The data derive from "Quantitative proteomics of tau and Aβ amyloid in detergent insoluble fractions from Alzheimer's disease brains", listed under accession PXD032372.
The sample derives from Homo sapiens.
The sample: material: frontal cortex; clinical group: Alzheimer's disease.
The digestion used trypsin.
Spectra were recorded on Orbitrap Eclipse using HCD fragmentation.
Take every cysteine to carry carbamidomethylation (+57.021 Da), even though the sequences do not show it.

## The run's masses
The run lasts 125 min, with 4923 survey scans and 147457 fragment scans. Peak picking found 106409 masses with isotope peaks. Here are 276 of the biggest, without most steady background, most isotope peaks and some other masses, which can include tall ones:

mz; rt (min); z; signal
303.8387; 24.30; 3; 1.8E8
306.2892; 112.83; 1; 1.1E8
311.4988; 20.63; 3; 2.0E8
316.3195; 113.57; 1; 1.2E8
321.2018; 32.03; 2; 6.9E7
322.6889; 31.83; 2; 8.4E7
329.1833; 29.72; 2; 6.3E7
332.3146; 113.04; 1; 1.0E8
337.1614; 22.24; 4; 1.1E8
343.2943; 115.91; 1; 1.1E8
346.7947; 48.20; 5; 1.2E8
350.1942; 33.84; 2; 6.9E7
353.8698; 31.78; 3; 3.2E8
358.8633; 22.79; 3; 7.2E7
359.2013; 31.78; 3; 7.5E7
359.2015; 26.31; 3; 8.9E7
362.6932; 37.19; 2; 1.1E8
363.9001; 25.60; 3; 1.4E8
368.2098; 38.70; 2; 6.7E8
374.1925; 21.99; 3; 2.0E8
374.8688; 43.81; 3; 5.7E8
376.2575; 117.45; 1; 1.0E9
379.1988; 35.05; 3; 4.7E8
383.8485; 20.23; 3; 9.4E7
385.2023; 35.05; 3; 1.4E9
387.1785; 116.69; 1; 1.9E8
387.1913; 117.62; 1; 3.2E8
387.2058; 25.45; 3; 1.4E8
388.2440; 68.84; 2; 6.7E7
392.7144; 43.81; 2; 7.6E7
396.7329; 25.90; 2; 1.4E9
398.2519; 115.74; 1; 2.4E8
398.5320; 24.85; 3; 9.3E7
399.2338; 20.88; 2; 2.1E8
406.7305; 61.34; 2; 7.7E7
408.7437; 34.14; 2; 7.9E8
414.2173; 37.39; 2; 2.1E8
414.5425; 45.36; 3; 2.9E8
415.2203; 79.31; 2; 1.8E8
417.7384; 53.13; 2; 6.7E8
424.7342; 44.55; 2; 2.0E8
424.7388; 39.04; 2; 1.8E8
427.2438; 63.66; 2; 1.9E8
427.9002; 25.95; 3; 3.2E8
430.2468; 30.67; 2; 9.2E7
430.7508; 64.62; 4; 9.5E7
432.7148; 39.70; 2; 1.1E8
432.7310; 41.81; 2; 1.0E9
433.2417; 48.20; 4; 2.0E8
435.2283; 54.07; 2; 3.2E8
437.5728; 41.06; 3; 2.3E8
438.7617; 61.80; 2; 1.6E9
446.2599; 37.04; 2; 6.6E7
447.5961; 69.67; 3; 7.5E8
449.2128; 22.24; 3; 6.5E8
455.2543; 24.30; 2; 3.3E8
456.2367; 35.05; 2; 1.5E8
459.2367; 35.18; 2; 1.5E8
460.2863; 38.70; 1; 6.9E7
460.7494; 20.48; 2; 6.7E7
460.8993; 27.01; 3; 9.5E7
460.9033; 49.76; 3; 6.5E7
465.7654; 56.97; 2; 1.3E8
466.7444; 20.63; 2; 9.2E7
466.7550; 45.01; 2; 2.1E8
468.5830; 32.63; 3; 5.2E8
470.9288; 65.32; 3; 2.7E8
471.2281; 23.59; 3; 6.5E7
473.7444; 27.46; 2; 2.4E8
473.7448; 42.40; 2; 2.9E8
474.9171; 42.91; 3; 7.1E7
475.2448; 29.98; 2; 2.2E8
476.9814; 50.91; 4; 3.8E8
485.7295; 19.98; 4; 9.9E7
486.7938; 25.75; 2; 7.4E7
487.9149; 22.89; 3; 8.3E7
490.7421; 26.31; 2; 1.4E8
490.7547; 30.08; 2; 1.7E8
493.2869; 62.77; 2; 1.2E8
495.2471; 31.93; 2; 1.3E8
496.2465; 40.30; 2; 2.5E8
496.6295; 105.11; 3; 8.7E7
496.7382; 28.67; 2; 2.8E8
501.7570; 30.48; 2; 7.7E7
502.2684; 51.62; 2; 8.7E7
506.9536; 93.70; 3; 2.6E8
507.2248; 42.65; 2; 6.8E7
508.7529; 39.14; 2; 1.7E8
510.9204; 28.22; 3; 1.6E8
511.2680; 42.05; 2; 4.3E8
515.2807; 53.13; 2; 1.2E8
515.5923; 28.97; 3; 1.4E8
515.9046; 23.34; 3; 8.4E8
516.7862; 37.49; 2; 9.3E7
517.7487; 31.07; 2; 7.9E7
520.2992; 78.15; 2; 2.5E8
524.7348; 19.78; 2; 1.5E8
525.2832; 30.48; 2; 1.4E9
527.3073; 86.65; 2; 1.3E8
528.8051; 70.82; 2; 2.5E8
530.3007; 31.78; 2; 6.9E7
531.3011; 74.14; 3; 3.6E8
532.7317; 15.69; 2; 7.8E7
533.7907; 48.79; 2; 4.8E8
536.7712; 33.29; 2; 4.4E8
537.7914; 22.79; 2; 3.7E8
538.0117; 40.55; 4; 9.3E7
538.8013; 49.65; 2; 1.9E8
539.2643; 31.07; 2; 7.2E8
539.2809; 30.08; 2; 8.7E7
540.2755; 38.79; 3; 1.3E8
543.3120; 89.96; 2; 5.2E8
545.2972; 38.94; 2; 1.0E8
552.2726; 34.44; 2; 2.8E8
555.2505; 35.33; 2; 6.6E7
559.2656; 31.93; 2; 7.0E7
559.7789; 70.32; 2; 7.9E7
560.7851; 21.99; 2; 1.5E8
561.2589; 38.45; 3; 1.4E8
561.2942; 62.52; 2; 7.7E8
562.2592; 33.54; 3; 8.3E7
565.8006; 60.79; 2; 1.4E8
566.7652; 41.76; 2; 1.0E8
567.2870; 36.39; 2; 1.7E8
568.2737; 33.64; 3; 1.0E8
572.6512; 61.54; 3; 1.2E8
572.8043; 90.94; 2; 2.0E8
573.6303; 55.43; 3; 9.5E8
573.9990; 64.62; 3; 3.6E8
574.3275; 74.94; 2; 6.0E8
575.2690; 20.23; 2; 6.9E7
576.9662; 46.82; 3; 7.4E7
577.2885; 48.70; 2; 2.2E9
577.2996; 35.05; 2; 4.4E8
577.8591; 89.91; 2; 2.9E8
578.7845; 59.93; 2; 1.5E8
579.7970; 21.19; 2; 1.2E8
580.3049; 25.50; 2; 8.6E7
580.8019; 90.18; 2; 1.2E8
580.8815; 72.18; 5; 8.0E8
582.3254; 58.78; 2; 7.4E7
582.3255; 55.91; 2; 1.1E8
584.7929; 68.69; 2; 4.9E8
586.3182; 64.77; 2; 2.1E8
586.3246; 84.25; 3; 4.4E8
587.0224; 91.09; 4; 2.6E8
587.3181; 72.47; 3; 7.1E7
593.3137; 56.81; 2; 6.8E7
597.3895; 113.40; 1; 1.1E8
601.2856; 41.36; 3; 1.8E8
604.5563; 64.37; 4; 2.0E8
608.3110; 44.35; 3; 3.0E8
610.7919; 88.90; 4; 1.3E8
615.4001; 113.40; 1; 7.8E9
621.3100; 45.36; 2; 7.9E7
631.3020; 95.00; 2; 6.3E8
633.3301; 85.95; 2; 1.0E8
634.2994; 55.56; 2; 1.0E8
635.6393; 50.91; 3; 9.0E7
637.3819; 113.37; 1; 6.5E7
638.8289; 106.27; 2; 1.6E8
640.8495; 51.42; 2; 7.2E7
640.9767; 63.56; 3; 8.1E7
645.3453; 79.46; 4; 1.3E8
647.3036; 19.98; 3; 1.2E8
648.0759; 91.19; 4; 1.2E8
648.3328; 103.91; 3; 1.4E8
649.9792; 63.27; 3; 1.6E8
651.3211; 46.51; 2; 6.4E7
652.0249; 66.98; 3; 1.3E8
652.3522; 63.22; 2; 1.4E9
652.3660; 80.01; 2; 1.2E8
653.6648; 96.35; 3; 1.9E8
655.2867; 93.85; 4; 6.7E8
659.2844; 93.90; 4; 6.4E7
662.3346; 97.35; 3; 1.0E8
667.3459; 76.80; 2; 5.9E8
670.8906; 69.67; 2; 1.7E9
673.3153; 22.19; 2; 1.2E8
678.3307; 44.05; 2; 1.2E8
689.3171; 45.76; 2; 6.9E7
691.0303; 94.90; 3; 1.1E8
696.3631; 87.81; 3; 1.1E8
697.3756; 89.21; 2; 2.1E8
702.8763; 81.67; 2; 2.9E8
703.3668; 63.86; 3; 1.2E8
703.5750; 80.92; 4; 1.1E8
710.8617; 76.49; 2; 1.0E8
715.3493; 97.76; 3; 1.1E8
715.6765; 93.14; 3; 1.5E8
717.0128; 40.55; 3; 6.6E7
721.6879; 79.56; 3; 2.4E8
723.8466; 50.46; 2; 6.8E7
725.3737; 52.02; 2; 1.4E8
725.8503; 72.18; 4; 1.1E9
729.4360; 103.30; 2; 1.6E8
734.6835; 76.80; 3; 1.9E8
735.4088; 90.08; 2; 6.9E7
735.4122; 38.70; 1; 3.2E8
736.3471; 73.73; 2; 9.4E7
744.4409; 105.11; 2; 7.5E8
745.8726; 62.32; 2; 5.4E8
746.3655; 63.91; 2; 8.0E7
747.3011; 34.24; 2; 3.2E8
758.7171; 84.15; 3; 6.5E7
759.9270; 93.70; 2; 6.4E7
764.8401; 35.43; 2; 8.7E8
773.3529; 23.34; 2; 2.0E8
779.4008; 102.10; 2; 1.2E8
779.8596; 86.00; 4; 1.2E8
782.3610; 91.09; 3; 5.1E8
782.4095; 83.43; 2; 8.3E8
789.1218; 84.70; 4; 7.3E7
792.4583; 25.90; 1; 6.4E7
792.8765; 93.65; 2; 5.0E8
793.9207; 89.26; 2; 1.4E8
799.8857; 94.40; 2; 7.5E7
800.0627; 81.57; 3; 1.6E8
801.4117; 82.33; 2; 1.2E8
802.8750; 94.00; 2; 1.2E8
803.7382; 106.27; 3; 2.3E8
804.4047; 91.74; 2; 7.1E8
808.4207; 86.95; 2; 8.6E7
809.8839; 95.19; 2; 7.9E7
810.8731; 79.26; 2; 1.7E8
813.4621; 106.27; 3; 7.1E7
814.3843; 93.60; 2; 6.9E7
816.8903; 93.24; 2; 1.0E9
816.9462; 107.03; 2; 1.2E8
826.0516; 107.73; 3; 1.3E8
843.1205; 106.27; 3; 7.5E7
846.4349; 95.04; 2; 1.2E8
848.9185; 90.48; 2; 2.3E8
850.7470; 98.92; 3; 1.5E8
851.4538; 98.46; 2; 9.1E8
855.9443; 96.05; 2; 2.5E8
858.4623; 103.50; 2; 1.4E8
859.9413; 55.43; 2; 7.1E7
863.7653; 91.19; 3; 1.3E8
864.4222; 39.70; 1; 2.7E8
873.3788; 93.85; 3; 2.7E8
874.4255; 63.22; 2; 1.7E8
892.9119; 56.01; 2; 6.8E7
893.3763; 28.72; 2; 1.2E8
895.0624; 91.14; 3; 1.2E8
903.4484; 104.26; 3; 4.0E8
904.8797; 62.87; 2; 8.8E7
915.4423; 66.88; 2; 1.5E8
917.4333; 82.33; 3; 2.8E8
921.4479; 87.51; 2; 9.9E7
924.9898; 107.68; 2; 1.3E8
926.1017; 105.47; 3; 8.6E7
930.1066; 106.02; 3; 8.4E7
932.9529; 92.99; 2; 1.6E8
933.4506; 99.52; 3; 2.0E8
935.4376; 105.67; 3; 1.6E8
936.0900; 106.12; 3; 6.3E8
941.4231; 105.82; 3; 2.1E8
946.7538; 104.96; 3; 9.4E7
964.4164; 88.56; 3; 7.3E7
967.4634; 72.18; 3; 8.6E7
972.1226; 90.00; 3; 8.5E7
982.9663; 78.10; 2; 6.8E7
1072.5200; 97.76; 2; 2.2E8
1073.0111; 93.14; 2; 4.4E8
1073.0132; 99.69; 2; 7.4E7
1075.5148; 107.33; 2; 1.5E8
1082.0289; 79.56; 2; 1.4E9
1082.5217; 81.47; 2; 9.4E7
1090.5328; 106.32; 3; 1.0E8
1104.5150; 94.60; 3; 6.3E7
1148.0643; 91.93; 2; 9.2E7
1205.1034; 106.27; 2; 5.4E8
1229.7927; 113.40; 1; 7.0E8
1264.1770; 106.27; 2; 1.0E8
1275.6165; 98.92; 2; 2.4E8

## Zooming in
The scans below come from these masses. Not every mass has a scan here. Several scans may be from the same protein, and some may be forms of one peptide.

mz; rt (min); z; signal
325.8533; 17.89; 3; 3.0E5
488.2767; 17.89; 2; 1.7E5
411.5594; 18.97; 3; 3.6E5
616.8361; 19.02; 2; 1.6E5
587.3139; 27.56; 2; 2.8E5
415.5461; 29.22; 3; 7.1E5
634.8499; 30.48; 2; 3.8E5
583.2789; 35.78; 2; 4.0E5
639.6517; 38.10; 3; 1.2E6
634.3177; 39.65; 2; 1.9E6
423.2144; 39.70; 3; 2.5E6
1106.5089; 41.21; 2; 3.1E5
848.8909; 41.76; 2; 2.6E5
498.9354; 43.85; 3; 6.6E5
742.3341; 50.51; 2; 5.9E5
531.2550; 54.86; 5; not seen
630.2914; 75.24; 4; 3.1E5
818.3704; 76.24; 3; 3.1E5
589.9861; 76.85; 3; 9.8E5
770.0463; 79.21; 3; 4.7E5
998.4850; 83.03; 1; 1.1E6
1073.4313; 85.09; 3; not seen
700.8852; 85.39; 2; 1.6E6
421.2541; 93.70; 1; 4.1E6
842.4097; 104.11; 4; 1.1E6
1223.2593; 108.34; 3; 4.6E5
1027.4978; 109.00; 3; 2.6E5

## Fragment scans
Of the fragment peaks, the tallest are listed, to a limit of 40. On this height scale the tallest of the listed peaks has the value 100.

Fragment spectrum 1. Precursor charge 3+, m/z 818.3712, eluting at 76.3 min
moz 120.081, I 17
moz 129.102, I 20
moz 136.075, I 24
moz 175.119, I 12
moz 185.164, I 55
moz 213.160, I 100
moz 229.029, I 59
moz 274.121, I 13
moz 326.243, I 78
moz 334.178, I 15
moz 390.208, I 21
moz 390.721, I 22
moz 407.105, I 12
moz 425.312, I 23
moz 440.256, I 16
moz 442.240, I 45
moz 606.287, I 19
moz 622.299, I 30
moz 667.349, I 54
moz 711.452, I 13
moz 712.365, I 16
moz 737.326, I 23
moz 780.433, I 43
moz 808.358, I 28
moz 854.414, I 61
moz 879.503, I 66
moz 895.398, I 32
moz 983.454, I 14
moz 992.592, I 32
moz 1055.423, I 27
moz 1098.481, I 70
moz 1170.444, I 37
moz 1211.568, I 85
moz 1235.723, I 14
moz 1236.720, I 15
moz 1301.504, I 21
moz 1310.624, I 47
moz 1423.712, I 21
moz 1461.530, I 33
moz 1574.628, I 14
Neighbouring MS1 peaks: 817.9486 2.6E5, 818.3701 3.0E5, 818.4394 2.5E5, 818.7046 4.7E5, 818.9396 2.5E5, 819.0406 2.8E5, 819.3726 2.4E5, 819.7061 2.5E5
Candidates, best first:
1) RIGDPQLVICMDCSADTMTNR 0.99
Protein: Adenylate kinase isoenzyme 5 (AK5, Q9Y6K8)
Ion assignments:
ion	m/z
int LV	213.160
int LVI	326.243
b8	879.503
int LV-CO	185.164
b6	667.349
b4	442.240
b7	780.433
y10	1170.444
y12	1461.530
y8	895.398
b9	992.592
y5	622.299
y7	808.358
y9	1055.423
y6	737.326
b7^2	390.721
y11	1301.504
y3	390.208
b8^2	440.256
b6^2	334.178
y13	1574.628
int IC	274.121
y1	175.119
int CMD	407.105

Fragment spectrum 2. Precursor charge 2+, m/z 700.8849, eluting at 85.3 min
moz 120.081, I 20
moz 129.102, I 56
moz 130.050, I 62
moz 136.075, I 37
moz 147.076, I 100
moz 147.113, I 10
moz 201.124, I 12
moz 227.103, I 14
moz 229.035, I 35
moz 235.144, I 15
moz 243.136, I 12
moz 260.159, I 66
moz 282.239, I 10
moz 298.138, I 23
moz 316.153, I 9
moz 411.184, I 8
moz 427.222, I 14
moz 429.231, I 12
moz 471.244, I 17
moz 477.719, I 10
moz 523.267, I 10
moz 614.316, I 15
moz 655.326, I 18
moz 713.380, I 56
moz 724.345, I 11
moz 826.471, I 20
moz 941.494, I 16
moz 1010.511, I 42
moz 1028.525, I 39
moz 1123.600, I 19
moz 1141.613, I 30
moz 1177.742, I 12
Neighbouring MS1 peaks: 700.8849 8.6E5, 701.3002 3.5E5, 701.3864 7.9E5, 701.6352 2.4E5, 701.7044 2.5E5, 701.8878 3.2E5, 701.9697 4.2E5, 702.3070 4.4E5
Candidates, best first:
1) SAKPETVIDSLLQ 0.99
Protein: Kinesin-like protein KIF3A (KIF3A, Q9Y496)
Ion assignments:
ion	m/z
y1	147.076
y2	260.159
y1-NH3	130.050
b7	713.380
b10-H2O	1010.511
b10	1028.525
b11	1141.613
b8	826.471
b11-H2O	1123.600
int PETVID	655.326
b9^2	471.244
b9	941.494
b6	614.316
int PETV	427.222
int PE	227.103
int TV	201.124
y2-NH3	243.136
int TVID	429.231

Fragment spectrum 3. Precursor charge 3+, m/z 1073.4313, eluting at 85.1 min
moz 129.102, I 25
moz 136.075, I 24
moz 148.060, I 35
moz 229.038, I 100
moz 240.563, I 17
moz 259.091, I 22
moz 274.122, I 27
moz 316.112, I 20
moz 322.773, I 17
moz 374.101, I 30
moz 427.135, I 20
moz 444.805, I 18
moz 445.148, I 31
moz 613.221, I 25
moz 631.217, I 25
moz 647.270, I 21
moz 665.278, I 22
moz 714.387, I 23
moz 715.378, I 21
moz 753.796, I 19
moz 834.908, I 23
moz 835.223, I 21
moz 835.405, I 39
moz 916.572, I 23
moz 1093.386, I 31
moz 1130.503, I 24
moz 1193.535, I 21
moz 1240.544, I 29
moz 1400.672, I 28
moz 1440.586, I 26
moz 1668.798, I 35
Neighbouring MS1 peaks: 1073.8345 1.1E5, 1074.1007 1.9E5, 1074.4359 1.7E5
Candidates, best first: no peptide assigned

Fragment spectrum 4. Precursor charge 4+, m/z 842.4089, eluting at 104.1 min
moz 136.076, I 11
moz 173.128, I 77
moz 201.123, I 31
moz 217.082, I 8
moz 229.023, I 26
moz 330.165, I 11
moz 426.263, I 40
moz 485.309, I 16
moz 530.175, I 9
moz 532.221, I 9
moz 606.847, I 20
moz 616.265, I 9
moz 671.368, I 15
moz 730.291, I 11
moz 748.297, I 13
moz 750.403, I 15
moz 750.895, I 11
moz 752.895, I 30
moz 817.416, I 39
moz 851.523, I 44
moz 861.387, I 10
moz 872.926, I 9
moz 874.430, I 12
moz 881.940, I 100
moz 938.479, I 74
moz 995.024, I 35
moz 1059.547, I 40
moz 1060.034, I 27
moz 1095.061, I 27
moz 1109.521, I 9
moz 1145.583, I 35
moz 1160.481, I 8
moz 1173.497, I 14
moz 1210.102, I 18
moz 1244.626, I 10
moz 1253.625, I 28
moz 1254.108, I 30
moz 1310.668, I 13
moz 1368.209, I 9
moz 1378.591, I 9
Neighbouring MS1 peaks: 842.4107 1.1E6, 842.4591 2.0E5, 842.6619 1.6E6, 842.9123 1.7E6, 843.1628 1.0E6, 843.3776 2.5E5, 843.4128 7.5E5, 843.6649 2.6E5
Candidates, best first:
1) SIESDTDLSETAELIEEYEVFDPTRPRPK 0.99
Protein: Adenylate kinase isoenzyme 5 (AK5, Q9Y6K8)
Ion assignments:
ion	m/z
y14^2	881.940
a2	173.128
y15^2	938.479
y7	851.523
y7^2	426.263
y17^2	1059.547
y13^2	817.416
y16^2	995.024
y19^2	1145.583
b2	201.123
y12^2	752.895
y21^2	1253.625
y18^2	1095.061
y10^2	606.847
y20^2	1210.102
y11^2	671.368
b7	748.297
b3	330.165
b7-H2O	730.291
imm. Y	136.076
b8	861.387
y21-H2O^2	1244.626
b13	1378.591
y14-H2O^2	872.926
b5	532.221
b11-H2O	1160.481
int ES	217.082

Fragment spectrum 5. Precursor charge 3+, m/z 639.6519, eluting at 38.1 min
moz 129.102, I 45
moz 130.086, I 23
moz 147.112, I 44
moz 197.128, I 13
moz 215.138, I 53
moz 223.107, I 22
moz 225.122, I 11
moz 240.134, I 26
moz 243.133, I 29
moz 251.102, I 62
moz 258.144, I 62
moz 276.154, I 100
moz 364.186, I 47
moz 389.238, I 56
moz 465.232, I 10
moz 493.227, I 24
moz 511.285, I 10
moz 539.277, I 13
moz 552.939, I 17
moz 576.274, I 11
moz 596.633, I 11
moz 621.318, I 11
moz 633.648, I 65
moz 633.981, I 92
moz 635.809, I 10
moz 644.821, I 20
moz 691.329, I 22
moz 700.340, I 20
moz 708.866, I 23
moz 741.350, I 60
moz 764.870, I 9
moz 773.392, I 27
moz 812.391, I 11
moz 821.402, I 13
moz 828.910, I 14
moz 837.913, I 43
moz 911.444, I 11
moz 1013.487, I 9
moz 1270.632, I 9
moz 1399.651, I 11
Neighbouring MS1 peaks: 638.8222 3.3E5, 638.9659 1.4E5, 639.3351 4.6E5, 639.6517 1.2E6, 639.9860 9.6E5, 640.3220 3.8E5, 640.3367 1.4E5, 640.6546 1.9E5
Candidates, best first:
1) ELEEKEQERLDIEEK 0.99
Protein: Kinesin-like protein KIF3A (KIF3A, Q9Y496)
Ion assignments:
ion	m/z
y2	276.154
prec-NH3^3	633.981
prec-H2O^3	633.648
y2-H2O	258.144
a2	215.138
y1-H2O	129.102
y1	147.112
y13^2	837.913
b2	243.133
y12^2	773.392
y1-NH3	130.086
y11^2	708.866
b11-H2O^2	691.329
y10^2	644.821
b11^2	700.340
y13-H2O^2	828.910
b13^2	821.402
b2-H2O	225.122
y14^3	596.633
b13-H2O^2	812.391
b11	1399.651
y10-H2O^2	635.809
y12-NH3^2	764.870
y10-H2O	1270.632

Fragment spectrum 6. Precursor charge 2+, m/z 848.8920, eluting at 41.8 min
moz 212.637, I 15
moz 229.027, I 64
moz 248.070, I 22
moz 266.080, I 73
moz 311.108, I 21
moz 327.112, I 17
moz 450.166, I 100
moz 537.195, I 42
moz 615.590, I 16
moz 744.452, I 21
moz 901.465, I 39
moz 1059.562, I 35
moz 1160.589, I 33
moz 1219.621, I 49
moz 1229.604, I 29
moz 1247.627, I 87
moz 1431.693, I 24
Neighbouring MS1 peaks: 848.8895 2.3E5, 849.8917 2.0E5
Candidates, best first:
1) RLSQSSLESATSPSCS 0.90
Protein: Regulating synaptic membrane exocytosis protein 3 (RIMS3, Q9UJD0)
Ion assignments:
ion	m/z
y4	450.166
b12	1247.627
y2	266.080
a12	1219.621
y5	537.195
b8	901.465
b10	1059.562
b11	1160.589
b12-H2O	1229.604
b14	1431.693
y2-H2O	248.070

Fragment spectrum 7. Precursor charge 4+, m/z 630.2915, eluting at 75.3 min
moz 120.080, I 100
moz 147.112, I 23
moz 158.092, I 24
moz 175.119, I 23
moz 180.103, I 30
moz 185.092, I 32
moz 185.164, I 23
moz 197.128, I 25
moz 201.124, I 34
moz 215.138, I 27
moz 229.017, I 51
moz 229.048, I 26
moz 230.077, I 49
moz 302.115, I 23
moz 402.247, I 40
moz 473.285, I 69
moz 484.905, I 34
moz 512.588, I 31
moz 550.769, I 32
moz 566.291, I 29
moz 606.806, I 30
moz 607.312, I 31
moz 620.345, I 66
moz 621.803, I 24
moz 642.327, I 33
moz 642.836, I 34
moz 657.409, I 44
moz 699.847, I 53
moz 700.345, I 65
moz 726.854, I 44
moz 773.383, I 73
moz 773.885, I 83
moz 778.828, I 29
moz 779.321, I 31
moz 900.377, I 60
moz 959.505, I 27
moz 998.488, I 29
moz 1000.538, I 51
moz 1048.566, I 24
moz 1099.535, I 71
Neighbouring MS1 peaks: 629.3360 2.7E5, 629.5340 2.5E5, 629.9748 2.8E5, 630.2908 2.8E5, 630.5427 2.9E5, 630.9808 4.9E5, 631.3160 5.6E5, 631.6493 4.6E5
Candidates, best first:
1) SNDISIHHFTCDEENVFAAVGR 0.90
Protein: WD repeat-containing protein 41 (WDR41, Q9HAD4)
Ion assignments:
ion	m/z
imm. F	120.080
y5	473.285
b15^2	900.377
y4	402.247
b13^2	778.828
y1-NH3	158.092
y1	175.119

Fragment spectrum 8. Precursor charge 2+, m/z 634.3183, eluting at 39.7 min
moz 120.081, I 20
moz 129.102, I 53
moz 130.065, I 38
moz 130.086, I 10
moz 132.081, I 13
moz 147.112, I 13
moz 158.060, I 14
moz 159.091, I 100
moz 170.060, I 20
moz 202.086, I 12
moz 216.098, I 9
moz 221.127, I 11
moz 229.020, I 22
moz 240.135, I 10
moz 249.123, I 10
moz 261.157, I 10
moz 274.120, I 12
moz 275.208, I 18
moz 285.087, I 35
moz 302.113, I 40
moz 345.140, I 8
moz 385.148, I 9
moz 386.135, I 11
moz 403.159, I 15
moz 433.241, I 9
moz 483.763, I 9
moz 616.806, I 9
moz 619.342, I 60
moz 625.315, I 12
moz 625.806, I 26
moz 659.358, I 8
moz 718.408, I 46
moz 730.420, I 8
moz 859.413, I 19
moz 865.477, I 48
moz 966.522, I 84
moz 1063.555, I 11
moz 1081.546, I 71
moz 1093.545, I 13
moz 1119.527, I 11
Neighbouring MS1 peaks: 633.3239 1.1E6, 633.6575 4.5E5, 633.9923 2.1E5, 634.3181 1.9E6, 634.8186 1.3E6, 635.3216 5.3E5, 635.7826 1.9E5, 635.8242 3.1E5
Candidates, best first:
1) WDTFVSQEKK 0.99
Protein: Adenylate kinase isoenzyme 5 (AK5, Q9Y6K8)
Ion assignments:
ion	m/z
imm. W	159.091
y8	966.522
y9	1081.546
y5	619.342
y1-H2O	129.102
y7	865.477
y6	718.408
b2	302.113
prec-NH3^2	625.806
imm. F	120.081
y2	275.208
b3	403.159
y1	147.112
a2	274.120
prec-H2O^2	625.315
int TF-CO	221.127
y1-NH3	130.086
int TF	249.123
int SQ	216.098
y7^2	433.241
b3-H2O	385.148
y8^2	483.763
int SQE	345.140

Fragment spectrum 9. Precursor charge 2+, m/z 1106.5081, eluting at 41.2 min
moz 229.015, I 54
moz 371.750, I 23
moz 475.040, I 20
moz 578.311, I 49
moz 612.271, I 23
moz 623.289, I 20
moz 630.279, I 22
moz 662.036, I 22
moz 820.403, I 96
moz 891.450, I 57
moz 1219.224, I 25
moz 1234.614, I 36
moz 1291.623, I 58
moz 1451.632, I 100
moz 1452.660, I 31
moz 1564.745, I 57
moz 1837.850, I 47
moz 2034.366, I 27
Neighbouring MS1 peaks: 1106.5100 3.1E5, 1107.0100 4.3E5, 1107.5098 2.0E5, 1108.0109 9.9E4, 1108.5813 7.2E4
Candidates, best first:
1) SSSISGEICGSQQAGGGAGTTTAK 0.90
Protein: Regulating synaptic membrane exocytosis protein 3 (RIMS3, Q9UJD0)
Ion assignments:
ion	m/z
y16	1451.632
y10	820.403
y15	1291.623
y11	891.450
y17	1564.745
y6	578.311
y20	1837.850
y14	1234.614
b7-H2O	630.279

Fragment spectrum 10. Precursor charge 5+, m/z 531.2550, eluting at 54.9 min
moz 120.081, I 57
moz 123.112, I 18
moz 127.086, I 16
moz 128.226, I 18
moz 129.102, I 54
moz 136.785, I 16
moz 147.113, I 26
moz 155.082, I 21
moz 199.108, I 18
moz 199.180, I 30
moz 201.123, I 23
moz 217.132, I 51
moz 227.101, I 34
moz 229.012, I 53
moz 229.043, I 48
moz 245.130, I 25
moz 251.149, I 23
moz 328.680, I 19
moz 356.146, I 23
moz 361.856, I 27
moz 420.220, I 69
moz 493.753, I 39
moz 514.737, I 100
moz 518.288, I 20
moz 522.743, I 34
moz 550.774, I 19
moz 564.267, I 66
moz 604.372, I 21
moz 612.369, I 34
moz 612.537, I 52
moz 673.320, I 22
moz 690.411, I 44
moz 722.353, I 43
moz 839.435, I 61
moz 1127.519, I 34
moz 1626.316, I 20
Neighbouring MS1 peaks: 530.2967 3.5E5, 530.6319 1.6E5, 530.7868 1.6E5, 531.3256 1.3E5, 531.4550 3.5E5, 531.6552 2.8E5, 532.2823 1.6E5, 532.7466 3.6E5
Candidates, best first:
1) IHYNSHFEVPEESPFPSHAQATK 0.90
Protein: Disks large-associated protein 4 (DLGAP4, Q9Y2H0)
Ion assignments:
ion	m/z
b8^2	514.737
y8^2	420.220
b9^2	564.267
y8	839.435
imm. F	120.081
y1-H2O	129.102
y9^2	493.753
int PE	227.101
b9	1127.519
y10^3	361.856
y1	147.113
b2	251.149
int PEE	356.146
y5	518.288
int PE-CO	199.108

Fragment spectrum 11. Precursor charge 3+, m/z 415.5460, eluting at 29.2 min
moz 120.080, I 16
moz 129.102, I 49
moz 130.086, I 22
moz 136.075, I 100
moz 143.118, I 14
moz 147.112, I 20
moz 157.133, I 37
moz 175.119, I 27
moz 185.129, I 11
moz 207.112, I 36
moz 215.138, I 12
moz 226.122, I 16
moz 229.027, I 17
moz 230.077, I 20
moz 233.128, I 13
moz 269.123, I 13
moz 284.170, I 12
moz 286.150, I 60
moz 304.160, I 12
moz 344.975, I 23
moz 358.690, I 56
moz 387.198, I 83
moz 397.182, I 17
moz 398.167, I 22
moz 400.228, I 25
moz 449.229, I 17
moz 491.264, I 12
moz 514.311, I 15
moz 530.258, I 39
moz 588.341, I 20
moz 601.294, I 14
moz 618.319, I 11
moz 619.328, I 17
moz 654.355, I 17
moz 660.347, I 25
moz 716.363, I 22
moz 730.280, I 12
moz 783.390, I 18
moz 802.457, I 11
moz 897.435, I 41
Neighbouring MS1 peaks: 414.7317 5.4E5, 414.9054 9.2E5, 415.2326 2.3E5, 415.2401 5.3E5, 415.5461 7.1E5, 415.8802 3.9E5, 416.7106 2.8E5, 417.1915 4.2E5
Candidates, best first:
1) LAYNEEQIHK 0.99
Protein: Serine/threonine-protein kinase TBK1 (TBK1, Q9UHD2)
Ion assignments:
ion	m/z
imm. Y	136.075
y1-H2O	129.102
y7	897.435
a2	157.133
y1-NH3	130.086
y1	147.112
y6	783.390
y7^2	449.229
y5	654.355
y2	284.170
b2	185.129

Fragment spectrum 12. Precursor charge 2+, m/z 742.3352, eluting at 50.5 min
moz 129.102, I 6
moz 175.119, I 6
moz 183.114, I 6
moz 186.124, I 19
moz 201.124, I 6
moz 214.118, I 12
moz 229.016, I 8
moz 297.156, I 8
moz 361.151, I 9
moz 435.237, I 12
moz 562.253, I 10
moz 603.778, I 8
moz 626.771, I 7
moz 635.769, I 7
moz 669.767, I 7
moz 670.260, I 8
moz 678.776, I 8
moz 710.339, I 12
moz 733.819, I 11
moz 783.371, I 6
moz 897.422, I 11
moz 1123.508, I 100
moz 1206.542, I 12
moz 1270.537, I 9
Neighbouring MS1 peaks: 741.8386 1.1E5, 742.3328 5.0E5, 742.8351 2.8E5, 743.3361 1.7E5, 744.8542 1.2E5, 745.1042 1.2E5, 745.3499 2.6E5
Candidates, best first:
1) NVM[Oxidation]PENSNFPYR 0.99
Protein: Adenylate kinase isoenzyme 5 (AK5, Q9Y6K8)
Ion assignments:
ion	m/z
y9	1123.508
a2	186.124
y10-CH4SO	1206.542
y3	435.237
b2	214.118
prec-NH3^2	733.819
y7	897.422
y9^2	562.253
y10	1270.537
b3	361.151
b3-CH4SO	297.156
y10-CH4SO^2	603.778
y10^2	635.769
y10-H2O^2	626.771
y6	783.371
y1	175.119

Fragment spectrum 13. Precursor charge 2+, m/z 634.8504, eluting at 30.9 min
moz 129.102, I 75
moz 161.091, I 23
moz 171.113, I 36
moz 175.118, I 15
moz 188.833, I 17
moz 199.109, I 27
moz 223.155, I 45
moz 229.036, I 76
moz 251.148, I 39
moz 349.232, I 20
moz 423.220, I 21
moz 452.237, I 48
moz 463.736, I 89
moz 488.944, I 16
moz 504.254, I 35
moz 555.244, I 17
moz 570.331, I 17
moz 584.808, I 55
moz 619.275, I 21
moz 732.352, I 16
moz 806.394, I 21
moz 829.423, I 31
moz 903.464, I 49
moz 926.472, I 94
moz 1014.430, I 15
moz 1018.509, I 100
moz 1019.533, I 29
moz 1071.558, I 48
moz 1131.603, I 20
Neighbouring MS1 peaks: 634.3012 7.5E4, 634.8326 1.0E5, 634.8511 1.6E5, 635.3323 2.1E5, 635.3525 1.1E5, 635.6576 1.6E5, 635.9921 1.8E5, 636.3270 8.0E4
Candidates, best first:
1) KTLPPLN[Deamidated]GGQSR 0.95
Protein: Adenylate kinase isoenzyme 5 (AK5, Q9Y6K8)
Ion assignments:
ion	m/z
y9	926.472
y9^2	463.736
y5	504.254
y8	829.423
y6	619.275
int PPLN[Deamidated]	423.220
y7	732.352
y1	175.118

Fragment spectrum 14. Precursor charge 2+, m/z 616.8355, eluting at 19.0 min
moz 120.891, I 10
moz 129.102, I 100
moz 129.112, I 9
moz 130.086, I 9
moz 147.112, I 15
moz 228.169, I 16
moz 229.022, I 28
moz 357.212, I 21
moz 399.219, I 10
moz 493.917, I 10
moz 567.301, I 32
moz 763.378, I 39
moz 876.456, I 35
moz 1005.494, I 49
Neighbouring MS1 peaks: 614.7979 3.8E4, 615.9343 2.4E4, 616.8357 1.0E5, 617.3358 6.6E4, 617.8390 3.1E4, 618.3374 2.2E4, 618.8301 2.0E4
Candidates, best first:
1) VKELGGCDKVK 0.99
Protein: Adenylate kinase isoenzyme 5 (AK5, Q9Y6K8)
Ion assignments:
ion	m/z
y1-H2O	129.102
y9	1005.494
y7	763.378
y8	876.456
y10^2	567.301
b3	357.212
b2	228.169
y1	147.112
y1-NH3	130.086

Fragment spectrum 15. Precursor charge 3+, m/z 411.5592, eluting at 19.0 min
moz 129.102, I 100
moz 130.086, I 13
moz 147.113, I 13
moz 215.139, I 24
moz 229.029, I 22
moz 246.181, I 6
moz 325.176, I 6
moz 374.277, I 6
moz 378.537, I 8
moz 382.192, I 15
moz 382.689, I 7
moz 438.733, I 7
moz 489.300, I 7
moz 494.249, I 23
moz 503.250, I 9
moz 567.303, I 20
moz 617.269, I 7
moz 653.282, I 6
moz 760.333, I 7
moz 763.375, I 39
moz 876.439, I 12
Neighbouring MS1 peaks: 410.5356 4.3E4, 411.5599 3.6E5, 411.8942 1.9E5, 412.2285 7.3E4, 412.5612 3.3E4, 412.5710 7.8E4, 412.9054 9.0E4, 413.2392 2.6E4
The same neutral mass as scan 14, in a different charge state and at about the same time. Recurring here: that scan's y1, y7 and y10^2.
Candidates, best first:
1) VKELGGCDKVK 0.99
Protein: Adenylate kinase isoenzyme 5 (AK5, Q9Y6K8)
Ion assignments:
ion	m/z
y1-H2O	129.102
y7	763.375
b9^2	494.249
y10^2	567.303
y7^2	382.192
y1	147.113
y1-NH3	130.086
y9^2	503.250
y10^3	378.537
y4	489.300
y8^2	438.733
y2	246.181
y3	374.277

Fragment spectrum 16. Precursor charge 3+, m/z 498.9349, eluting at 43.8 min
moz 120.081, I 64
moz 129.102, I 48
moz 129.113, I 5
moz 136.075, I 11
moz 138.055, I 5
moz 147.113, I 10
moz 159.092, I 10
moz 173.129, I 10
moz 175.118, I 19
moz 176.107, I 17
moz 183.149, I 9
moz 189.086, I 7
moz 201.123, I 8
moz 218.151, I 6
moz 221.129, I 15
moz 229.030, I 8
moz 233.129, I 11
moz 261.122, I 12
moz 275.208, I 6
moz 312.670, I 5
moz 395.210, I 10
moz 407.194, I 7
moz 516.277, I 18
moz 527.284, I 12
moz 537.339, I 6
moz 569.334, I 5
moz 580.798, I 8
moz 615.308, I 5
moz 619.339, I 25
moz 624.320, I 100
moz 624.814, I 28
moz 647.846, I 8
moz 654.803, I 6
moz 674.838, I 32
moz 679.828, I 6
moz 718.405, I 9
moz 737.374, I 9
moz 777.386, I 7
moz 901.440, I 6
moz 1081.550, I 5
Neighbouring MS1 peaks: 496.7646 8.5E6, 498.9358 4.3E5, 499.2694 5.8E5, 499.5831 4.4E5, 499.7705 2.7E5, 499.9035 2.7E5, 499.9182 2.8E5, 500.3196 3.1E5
Compared with scan 8, the neutral mass is about 227.16 Da heavier. Shared peaks include that scan's y1, y2, y5, y6 and y9.
Candidates, best first:
1) VKWDTFVSQEKK 0.90
Protein: Adenylate kinase isoenzyme 5 (AK5, Q9Y6K8)
Ion assignments:
ion	m/z
imm. F	120.081
y1-H2O	129.102
b11^2	674.838
y5	619.339
y1	147.113
imm. W	159.092
y6	718.405
b6	777.386
y2	275.208
y9	1081.550

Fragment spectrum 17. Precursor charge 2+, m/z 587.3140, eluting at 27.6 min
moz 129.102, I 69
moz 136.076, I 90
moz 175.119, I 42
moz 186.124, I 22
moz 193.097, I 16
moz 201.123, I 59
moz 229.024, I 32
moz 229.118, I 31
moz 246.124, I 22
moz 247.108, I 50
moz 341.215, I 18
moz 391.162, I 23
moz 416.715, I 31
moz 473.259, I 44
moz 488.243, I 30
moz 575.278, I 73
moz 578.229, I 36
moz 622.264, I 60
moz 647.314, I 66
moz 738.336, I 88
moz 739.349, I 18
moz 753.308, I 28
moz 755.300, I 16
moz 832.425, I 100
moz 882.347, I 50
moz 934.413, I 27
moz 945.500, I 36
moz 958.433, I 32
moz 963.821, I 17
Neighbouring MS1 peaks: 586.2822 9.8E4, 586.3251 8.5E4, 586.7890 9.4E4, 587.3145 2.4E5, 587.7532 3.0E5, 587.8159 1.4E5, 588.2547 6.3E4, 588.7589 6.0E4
Candidates, best first:
1) DLLGKDQTQR 0.90
Protein: Kinesin-like protein KIF3A (KIF3A, Q9Y496)
Ion assignments:
ion	m/z
y7	832.425
y5	647.314
a2	201.123
y8^2	473.259
y1	175.119
y8	945.500
b2	229.118
y7^2	416.715

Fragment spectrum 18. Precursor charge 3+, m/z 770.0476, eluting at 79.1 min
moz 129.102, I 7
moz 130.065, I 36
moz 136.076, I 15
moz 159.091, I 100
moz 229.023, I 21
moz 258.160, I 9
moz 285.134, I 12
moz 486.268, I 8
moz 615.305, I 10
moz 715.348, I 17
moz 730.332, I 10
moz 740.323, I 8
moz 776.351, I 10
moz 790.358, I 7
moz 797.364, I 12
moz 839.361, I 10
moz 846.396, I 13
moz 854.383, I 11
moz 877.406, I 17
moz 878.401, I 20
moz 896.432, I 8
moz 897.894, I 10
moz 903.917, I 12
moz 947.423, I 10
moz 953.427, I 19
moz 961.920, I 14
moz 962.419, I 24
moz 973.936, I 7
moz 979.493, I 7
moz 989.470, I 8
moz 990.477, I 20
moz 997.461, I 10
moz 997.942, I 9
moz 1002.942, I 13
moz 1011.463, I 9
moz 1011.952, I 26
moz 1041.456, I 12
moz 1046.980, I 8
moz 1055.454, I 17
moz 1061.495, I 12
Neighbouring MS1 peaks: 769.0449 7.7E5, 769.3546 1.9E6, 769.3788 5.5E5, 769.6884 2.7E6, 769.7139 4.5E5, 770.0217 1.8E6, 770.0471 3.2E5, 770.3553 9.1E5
Candidates, best first:
1) KTCDPLYQQALLFDEGPQGK 0.90
Protein: Regulating synaptic membrane exocytosis protein 3 (RIMS3, Q9UJD0)
Ion assignments:
ion	m/z
b7	878.401
y9	990.477
b6	715.348
y8	877.406
imm. Y	136.076
y7	730.332
y6	615.305
y5	486.268
y1-H2O	129.102

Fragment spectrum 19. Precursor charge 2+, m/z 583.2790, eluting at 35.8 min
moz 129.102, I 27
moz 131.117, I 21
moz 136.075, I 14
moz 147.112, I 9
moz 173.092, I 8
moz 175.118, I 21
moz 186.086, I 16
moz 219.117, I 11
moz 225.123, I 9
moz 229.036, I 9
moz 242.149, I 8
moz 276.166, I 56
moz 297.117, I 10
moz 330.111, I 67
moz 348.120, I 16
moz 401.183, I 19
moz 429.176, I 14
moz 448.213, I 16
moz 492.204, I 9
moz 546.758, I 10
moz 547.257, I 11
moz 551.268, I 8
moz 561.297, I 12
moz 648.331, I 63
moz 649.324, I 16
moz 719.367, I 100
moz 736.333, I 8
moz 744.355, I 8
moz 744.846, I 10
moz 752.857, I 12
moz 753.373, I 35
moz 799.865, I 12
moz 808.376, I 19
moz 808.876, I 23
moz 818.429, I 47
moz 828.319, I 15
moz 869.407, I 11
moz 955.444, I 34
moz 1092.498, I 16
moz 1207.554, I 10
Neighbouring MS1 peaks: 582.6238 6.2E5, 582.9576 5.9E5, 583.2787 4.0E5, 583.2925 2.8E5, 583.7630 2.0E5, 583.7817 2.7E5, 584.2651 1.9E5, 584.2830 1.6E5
Candidates, best first:
1) EAM[Oxidation]VASLGDTR 0.99
Protein: Adenylate kinase isoenzyme 5 (AK5, Q9Y6K8)
Ion assignments:
ion	m/z
y7	719.367
b3-H2O	330.111
y6	648.331
y2	276.166
y8	818.429
y1	175.118
y4	448.213
b3	348.120
b4-H2O	429.176
y5	561.297
a2	173.092

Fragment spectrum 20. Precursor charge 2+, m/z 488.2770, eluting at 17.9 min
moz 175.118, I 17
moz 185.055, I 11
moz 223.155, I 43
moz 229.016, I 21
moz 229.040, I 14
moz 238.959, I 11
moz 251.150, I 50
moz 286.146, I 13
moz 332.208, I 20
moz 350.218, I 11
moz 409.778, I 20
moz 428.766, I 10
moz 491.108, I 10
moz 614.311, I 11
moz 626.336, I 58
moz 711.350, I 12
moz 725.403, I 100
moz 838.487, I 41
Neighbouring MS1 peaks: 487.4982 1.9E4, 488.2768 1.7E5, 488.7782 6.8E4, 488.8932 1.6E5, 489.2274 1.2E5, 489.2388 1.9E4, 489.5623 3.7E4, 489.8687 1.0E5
Candidates, best first:
1) HLVHSVQR 0.98
Protein: Disks large-associated protein 4 (DLGAP4, Q9Y2H0)
Ion assignments:
ion	m/z
y6	725.403
y5	626.336
b2	251.150
a2	223.155
y7	838.487
b3-H2O	332.208
y1	175.118
b3	350.218

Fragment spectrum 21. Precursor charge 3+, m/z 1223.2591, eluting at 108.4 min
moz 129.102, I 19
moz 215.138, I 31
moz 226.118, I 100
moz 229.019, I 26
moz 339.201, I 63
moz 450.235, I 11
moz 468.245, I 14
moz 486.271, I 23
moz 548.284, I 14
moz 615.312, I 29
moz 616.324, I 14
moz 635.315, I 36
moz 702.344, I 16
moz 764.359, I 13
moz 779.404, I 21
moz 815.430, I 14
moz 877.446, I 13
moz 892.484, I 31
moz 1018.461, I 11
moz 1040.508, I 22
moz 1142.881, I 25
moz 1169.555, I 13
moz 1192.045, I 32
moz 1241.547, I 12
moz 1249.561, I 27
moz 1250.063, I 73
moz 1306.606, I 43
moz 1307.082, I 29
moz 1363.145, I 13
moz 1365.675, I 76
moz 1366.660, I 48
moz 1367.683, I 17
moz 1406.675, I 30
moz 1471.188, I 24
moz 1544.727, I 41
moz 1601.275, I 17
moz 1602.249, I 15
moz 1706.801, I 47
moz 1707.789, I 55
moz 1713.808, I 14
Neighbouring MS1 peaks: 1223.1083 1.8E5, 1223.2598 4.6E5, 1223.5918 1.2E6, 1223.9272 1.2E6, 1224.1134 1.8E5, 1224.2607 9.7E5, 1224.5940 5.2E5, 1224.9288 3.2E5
Candidates, best first:
1) EIPQLFESLLN[Deamidated]GLMCSKPEDPVEYLESCLQK 0.85
2) EIPQLFESLLNGLMCSKPEDPVEYLESCLQK picked at isotope +1 0.05
The 1 Da shift has two readings: isotope or deamidation.
Protein: Adenylate kinase isoenzyme 5 (AK5, Q9Y6K8)
Ion assignments for the leading candidate:
ion	m/z
y11	1365.675
y21^2 M+1	1250.063
int IPQ	339.201
y14	1706.801
y5	635.315
y20^2	1192.045
a2	215.138
int PQLFE	615.312
y21^2	1249.561
int PQLF	486.271
y8	1040.508
y1-H2O	129.102
int PQLFES	702.344
b4	468.245
y4	548.284
y6	764.359
y7	877.446
y9	1169.555
b4-H2O	450.235

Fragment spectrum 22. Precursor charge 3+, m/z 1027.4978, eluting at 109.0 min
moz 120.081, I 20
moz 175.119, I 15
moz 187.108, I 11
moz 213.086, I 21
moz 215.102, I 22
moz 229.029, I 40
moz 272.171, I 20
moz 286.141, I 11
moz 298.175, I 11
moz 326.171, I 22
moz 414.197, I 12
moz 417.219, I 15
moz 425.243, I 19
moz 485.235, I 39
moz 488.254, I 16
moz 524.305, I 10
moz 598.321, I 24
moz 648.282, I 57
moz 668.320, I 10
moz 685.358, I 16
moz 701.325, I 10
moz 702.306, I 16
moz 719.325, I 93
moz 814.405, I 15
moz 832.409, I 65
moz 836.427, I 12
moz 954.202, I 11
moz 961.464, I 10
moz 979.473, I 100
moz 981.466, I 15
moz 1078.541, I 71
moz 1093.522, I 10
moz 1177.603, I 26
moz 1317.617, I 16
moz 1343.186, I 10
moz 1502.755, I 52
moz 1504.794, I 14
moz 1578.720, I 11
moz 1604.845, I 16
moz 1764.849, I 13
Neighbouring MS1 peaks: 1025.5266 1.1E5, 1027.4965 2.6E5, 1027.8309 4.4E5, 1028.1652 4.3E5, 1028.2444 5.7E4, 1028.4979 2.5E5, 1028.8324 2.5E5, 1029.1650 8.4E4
Candidates, best first:
1) DVAQALSFEDQICTPDLVVFLACANQR 0.99
Protein: Adenylate kinase isoenzyme 5 (AK5, Q9Y6K8)
Ion assignments:
ion	m/z
y8	979.473
y6	719.325
y9	1078.541
b8	832.409
y5	648.282
y13	1502.755
b5	485.235
y10	1177.603
b6	598.321
int PDL	326.171
b2	215.102
int PD	213.086
imm. F	120.081
b7	685.358
b12	1317.617
y4	488.254
y6-NH3	702.306
b8-H2O	814.405
y3	417.219
y1	175.119
b4	414.197
a2	187.108
b3	286.141
b14	1578.720
b9	961.464
b7-NH3	668.320
int PDLVV	524.305

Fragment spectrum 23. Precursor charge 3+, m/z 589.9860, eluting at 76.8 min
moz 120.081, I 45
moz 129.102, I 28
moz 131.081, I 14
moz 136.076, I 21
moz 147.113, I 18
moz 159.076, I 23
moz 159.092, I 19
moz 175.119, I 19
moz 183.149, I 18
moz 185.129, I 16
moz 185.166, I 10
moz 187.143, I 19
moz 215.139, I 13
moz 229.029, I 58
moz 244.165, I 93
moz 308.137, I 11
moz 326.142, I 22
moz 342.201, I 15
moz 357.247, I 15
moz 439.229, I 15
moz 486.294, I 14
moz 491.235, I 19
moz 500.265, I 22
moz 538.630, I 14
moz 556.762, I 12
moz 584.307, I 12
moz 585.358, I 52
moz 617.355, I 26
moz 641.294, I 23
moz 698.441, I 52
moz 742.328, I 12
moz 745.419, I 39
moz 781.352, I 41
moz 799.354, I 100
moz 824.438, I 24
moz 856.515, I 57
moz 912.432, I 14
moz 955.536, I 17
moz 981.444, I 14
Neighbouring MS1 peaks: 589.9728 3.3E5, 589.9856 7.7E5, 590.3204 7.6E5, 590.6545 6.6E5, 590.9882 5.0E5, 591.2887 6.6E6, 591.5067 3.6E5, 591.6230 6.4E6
Candidates, best first:
1) TSHLSDTGISALVEIPK 0.99
Protein: WD repeat-containing protein 41 (WDR41, Q9HAD4)
Ion assignments:
ion	m/z
b8	799.354
y2	244.165
y8	856.515
y5	585.358
y6	698.441
b8-H2O	781.352
y1-H2O	129.102
int TG	159.076
b6	641.294
b3	326.142
b10-H2O^2	491.235
y1	147.113
int AL	185.129
y3	357.247
b4	439.229
int LVE	342.201
y4	486.294
b9	912.432
int TG-CO	131.081
b7	742.328
prec-NH3^3	584.307
b3-H2O	308.137

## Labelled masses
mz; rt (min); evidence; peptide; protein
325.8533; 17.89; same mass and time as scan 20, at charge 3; HLVHSVQR; DLGAP4
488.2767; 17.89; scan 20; HLVHSVQR; DLGAP4
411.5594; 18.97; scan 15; VKELGGCDKVK; AK5
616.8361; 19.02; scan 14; VKELGGCDKVK; AK5
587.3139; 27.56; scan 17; DLLGKDQTQR; KIF3A
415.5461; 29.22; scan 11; LAYNEEQIHK; TBK1
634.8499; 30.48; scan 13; KTLPPLN[Deamidated]GGQSR; AK5
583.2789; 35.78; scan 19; EAM[Oxidation]VASLGDTR; AK5
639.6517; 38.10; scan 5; ELEEKEQERLDIEEK; KIF3A
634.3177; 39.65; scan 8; WDTFVSQEKK; AK5
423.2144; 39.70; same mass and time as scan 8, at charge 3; WDTFVSQEKK; AK5
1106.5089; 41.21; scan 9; SSSISGEICGSQQAGGGAGTTTAK; RIMS3
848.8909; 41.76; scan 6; RLSQSSLESATSPSCS; RIMS3
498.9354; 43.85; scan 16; VKWDTFVSQEKK; AK5
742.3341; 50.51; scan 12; NVM[Oxidation]PENSNFPYR; AK5
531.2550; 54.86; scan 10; IHYNSHFEVPEESPFPSHAQATK; DLGAP4
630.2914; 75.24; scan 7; SNDISIHHFTCDEENVFAAVGR; WDR41
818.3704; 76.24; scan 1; RIGDPQLVICMDCSADTMTNR; AK5
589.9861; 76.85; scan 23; TSHLSDTGISALVEIPK; WDR41
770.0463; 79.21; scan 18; KTCDPLYQQALLFDEGPQGK; RIMS3
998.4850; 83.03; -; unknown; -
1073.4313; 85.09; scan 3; unknown; -
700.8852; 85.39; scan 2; SAKPETVIDSLLQ; KIF3A
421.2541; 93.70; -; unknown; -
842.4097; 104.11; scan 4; SIESDTDLSETAELIEEYEVFDPTRPRPK; AK5
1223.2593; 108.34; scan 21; EIPQLFESLLN[Deamidated]GLMCSKPEDPVEYLESCLQK; AK5
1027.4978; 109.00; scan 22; DVAQALSFEDQICTPDLVVFLACANQR; AK5

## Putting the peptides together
- Scans 1, 4, 8, 12, 13, 14, 15, 16, 19, 21 and 22: 10 peptides of Adenylate kinase isoenzyme 5 (AK5, Q9Y6K8). These scans cover residues 14-76, 82-93, 105-133, 223-249, 446-456 and 476-496 of its 562 residues.
- Scans 2, 5 and 17: 3 peptides of Kinesin-like protein KIF3A (KIF3A, Q9Y496). These scans cover residues 159-168, 517-531 and 687-699 of its 699 residues.
- Scans 6, 9 and 18: 3 peptides of Regulating synaptic membrane exocytosis protein 3 (RIMS3, Q9UJD0). These scans cover residues 20-43, 216-235 and 293-308 of its 308 residues.
- Scans 7 and 23: 2 peptides of WD repeat-containing protein 41 (WDR41, Q9HAD4). These scans cover residues 168-184 and 281-302 of its 459 residues.
- Scans 10 and 20: 2 peptides of Disks large-associated protein 4 (DLGAP4, Q9Y2H0). These scans cover residues 74-96 and 141-148 of its 992 residues.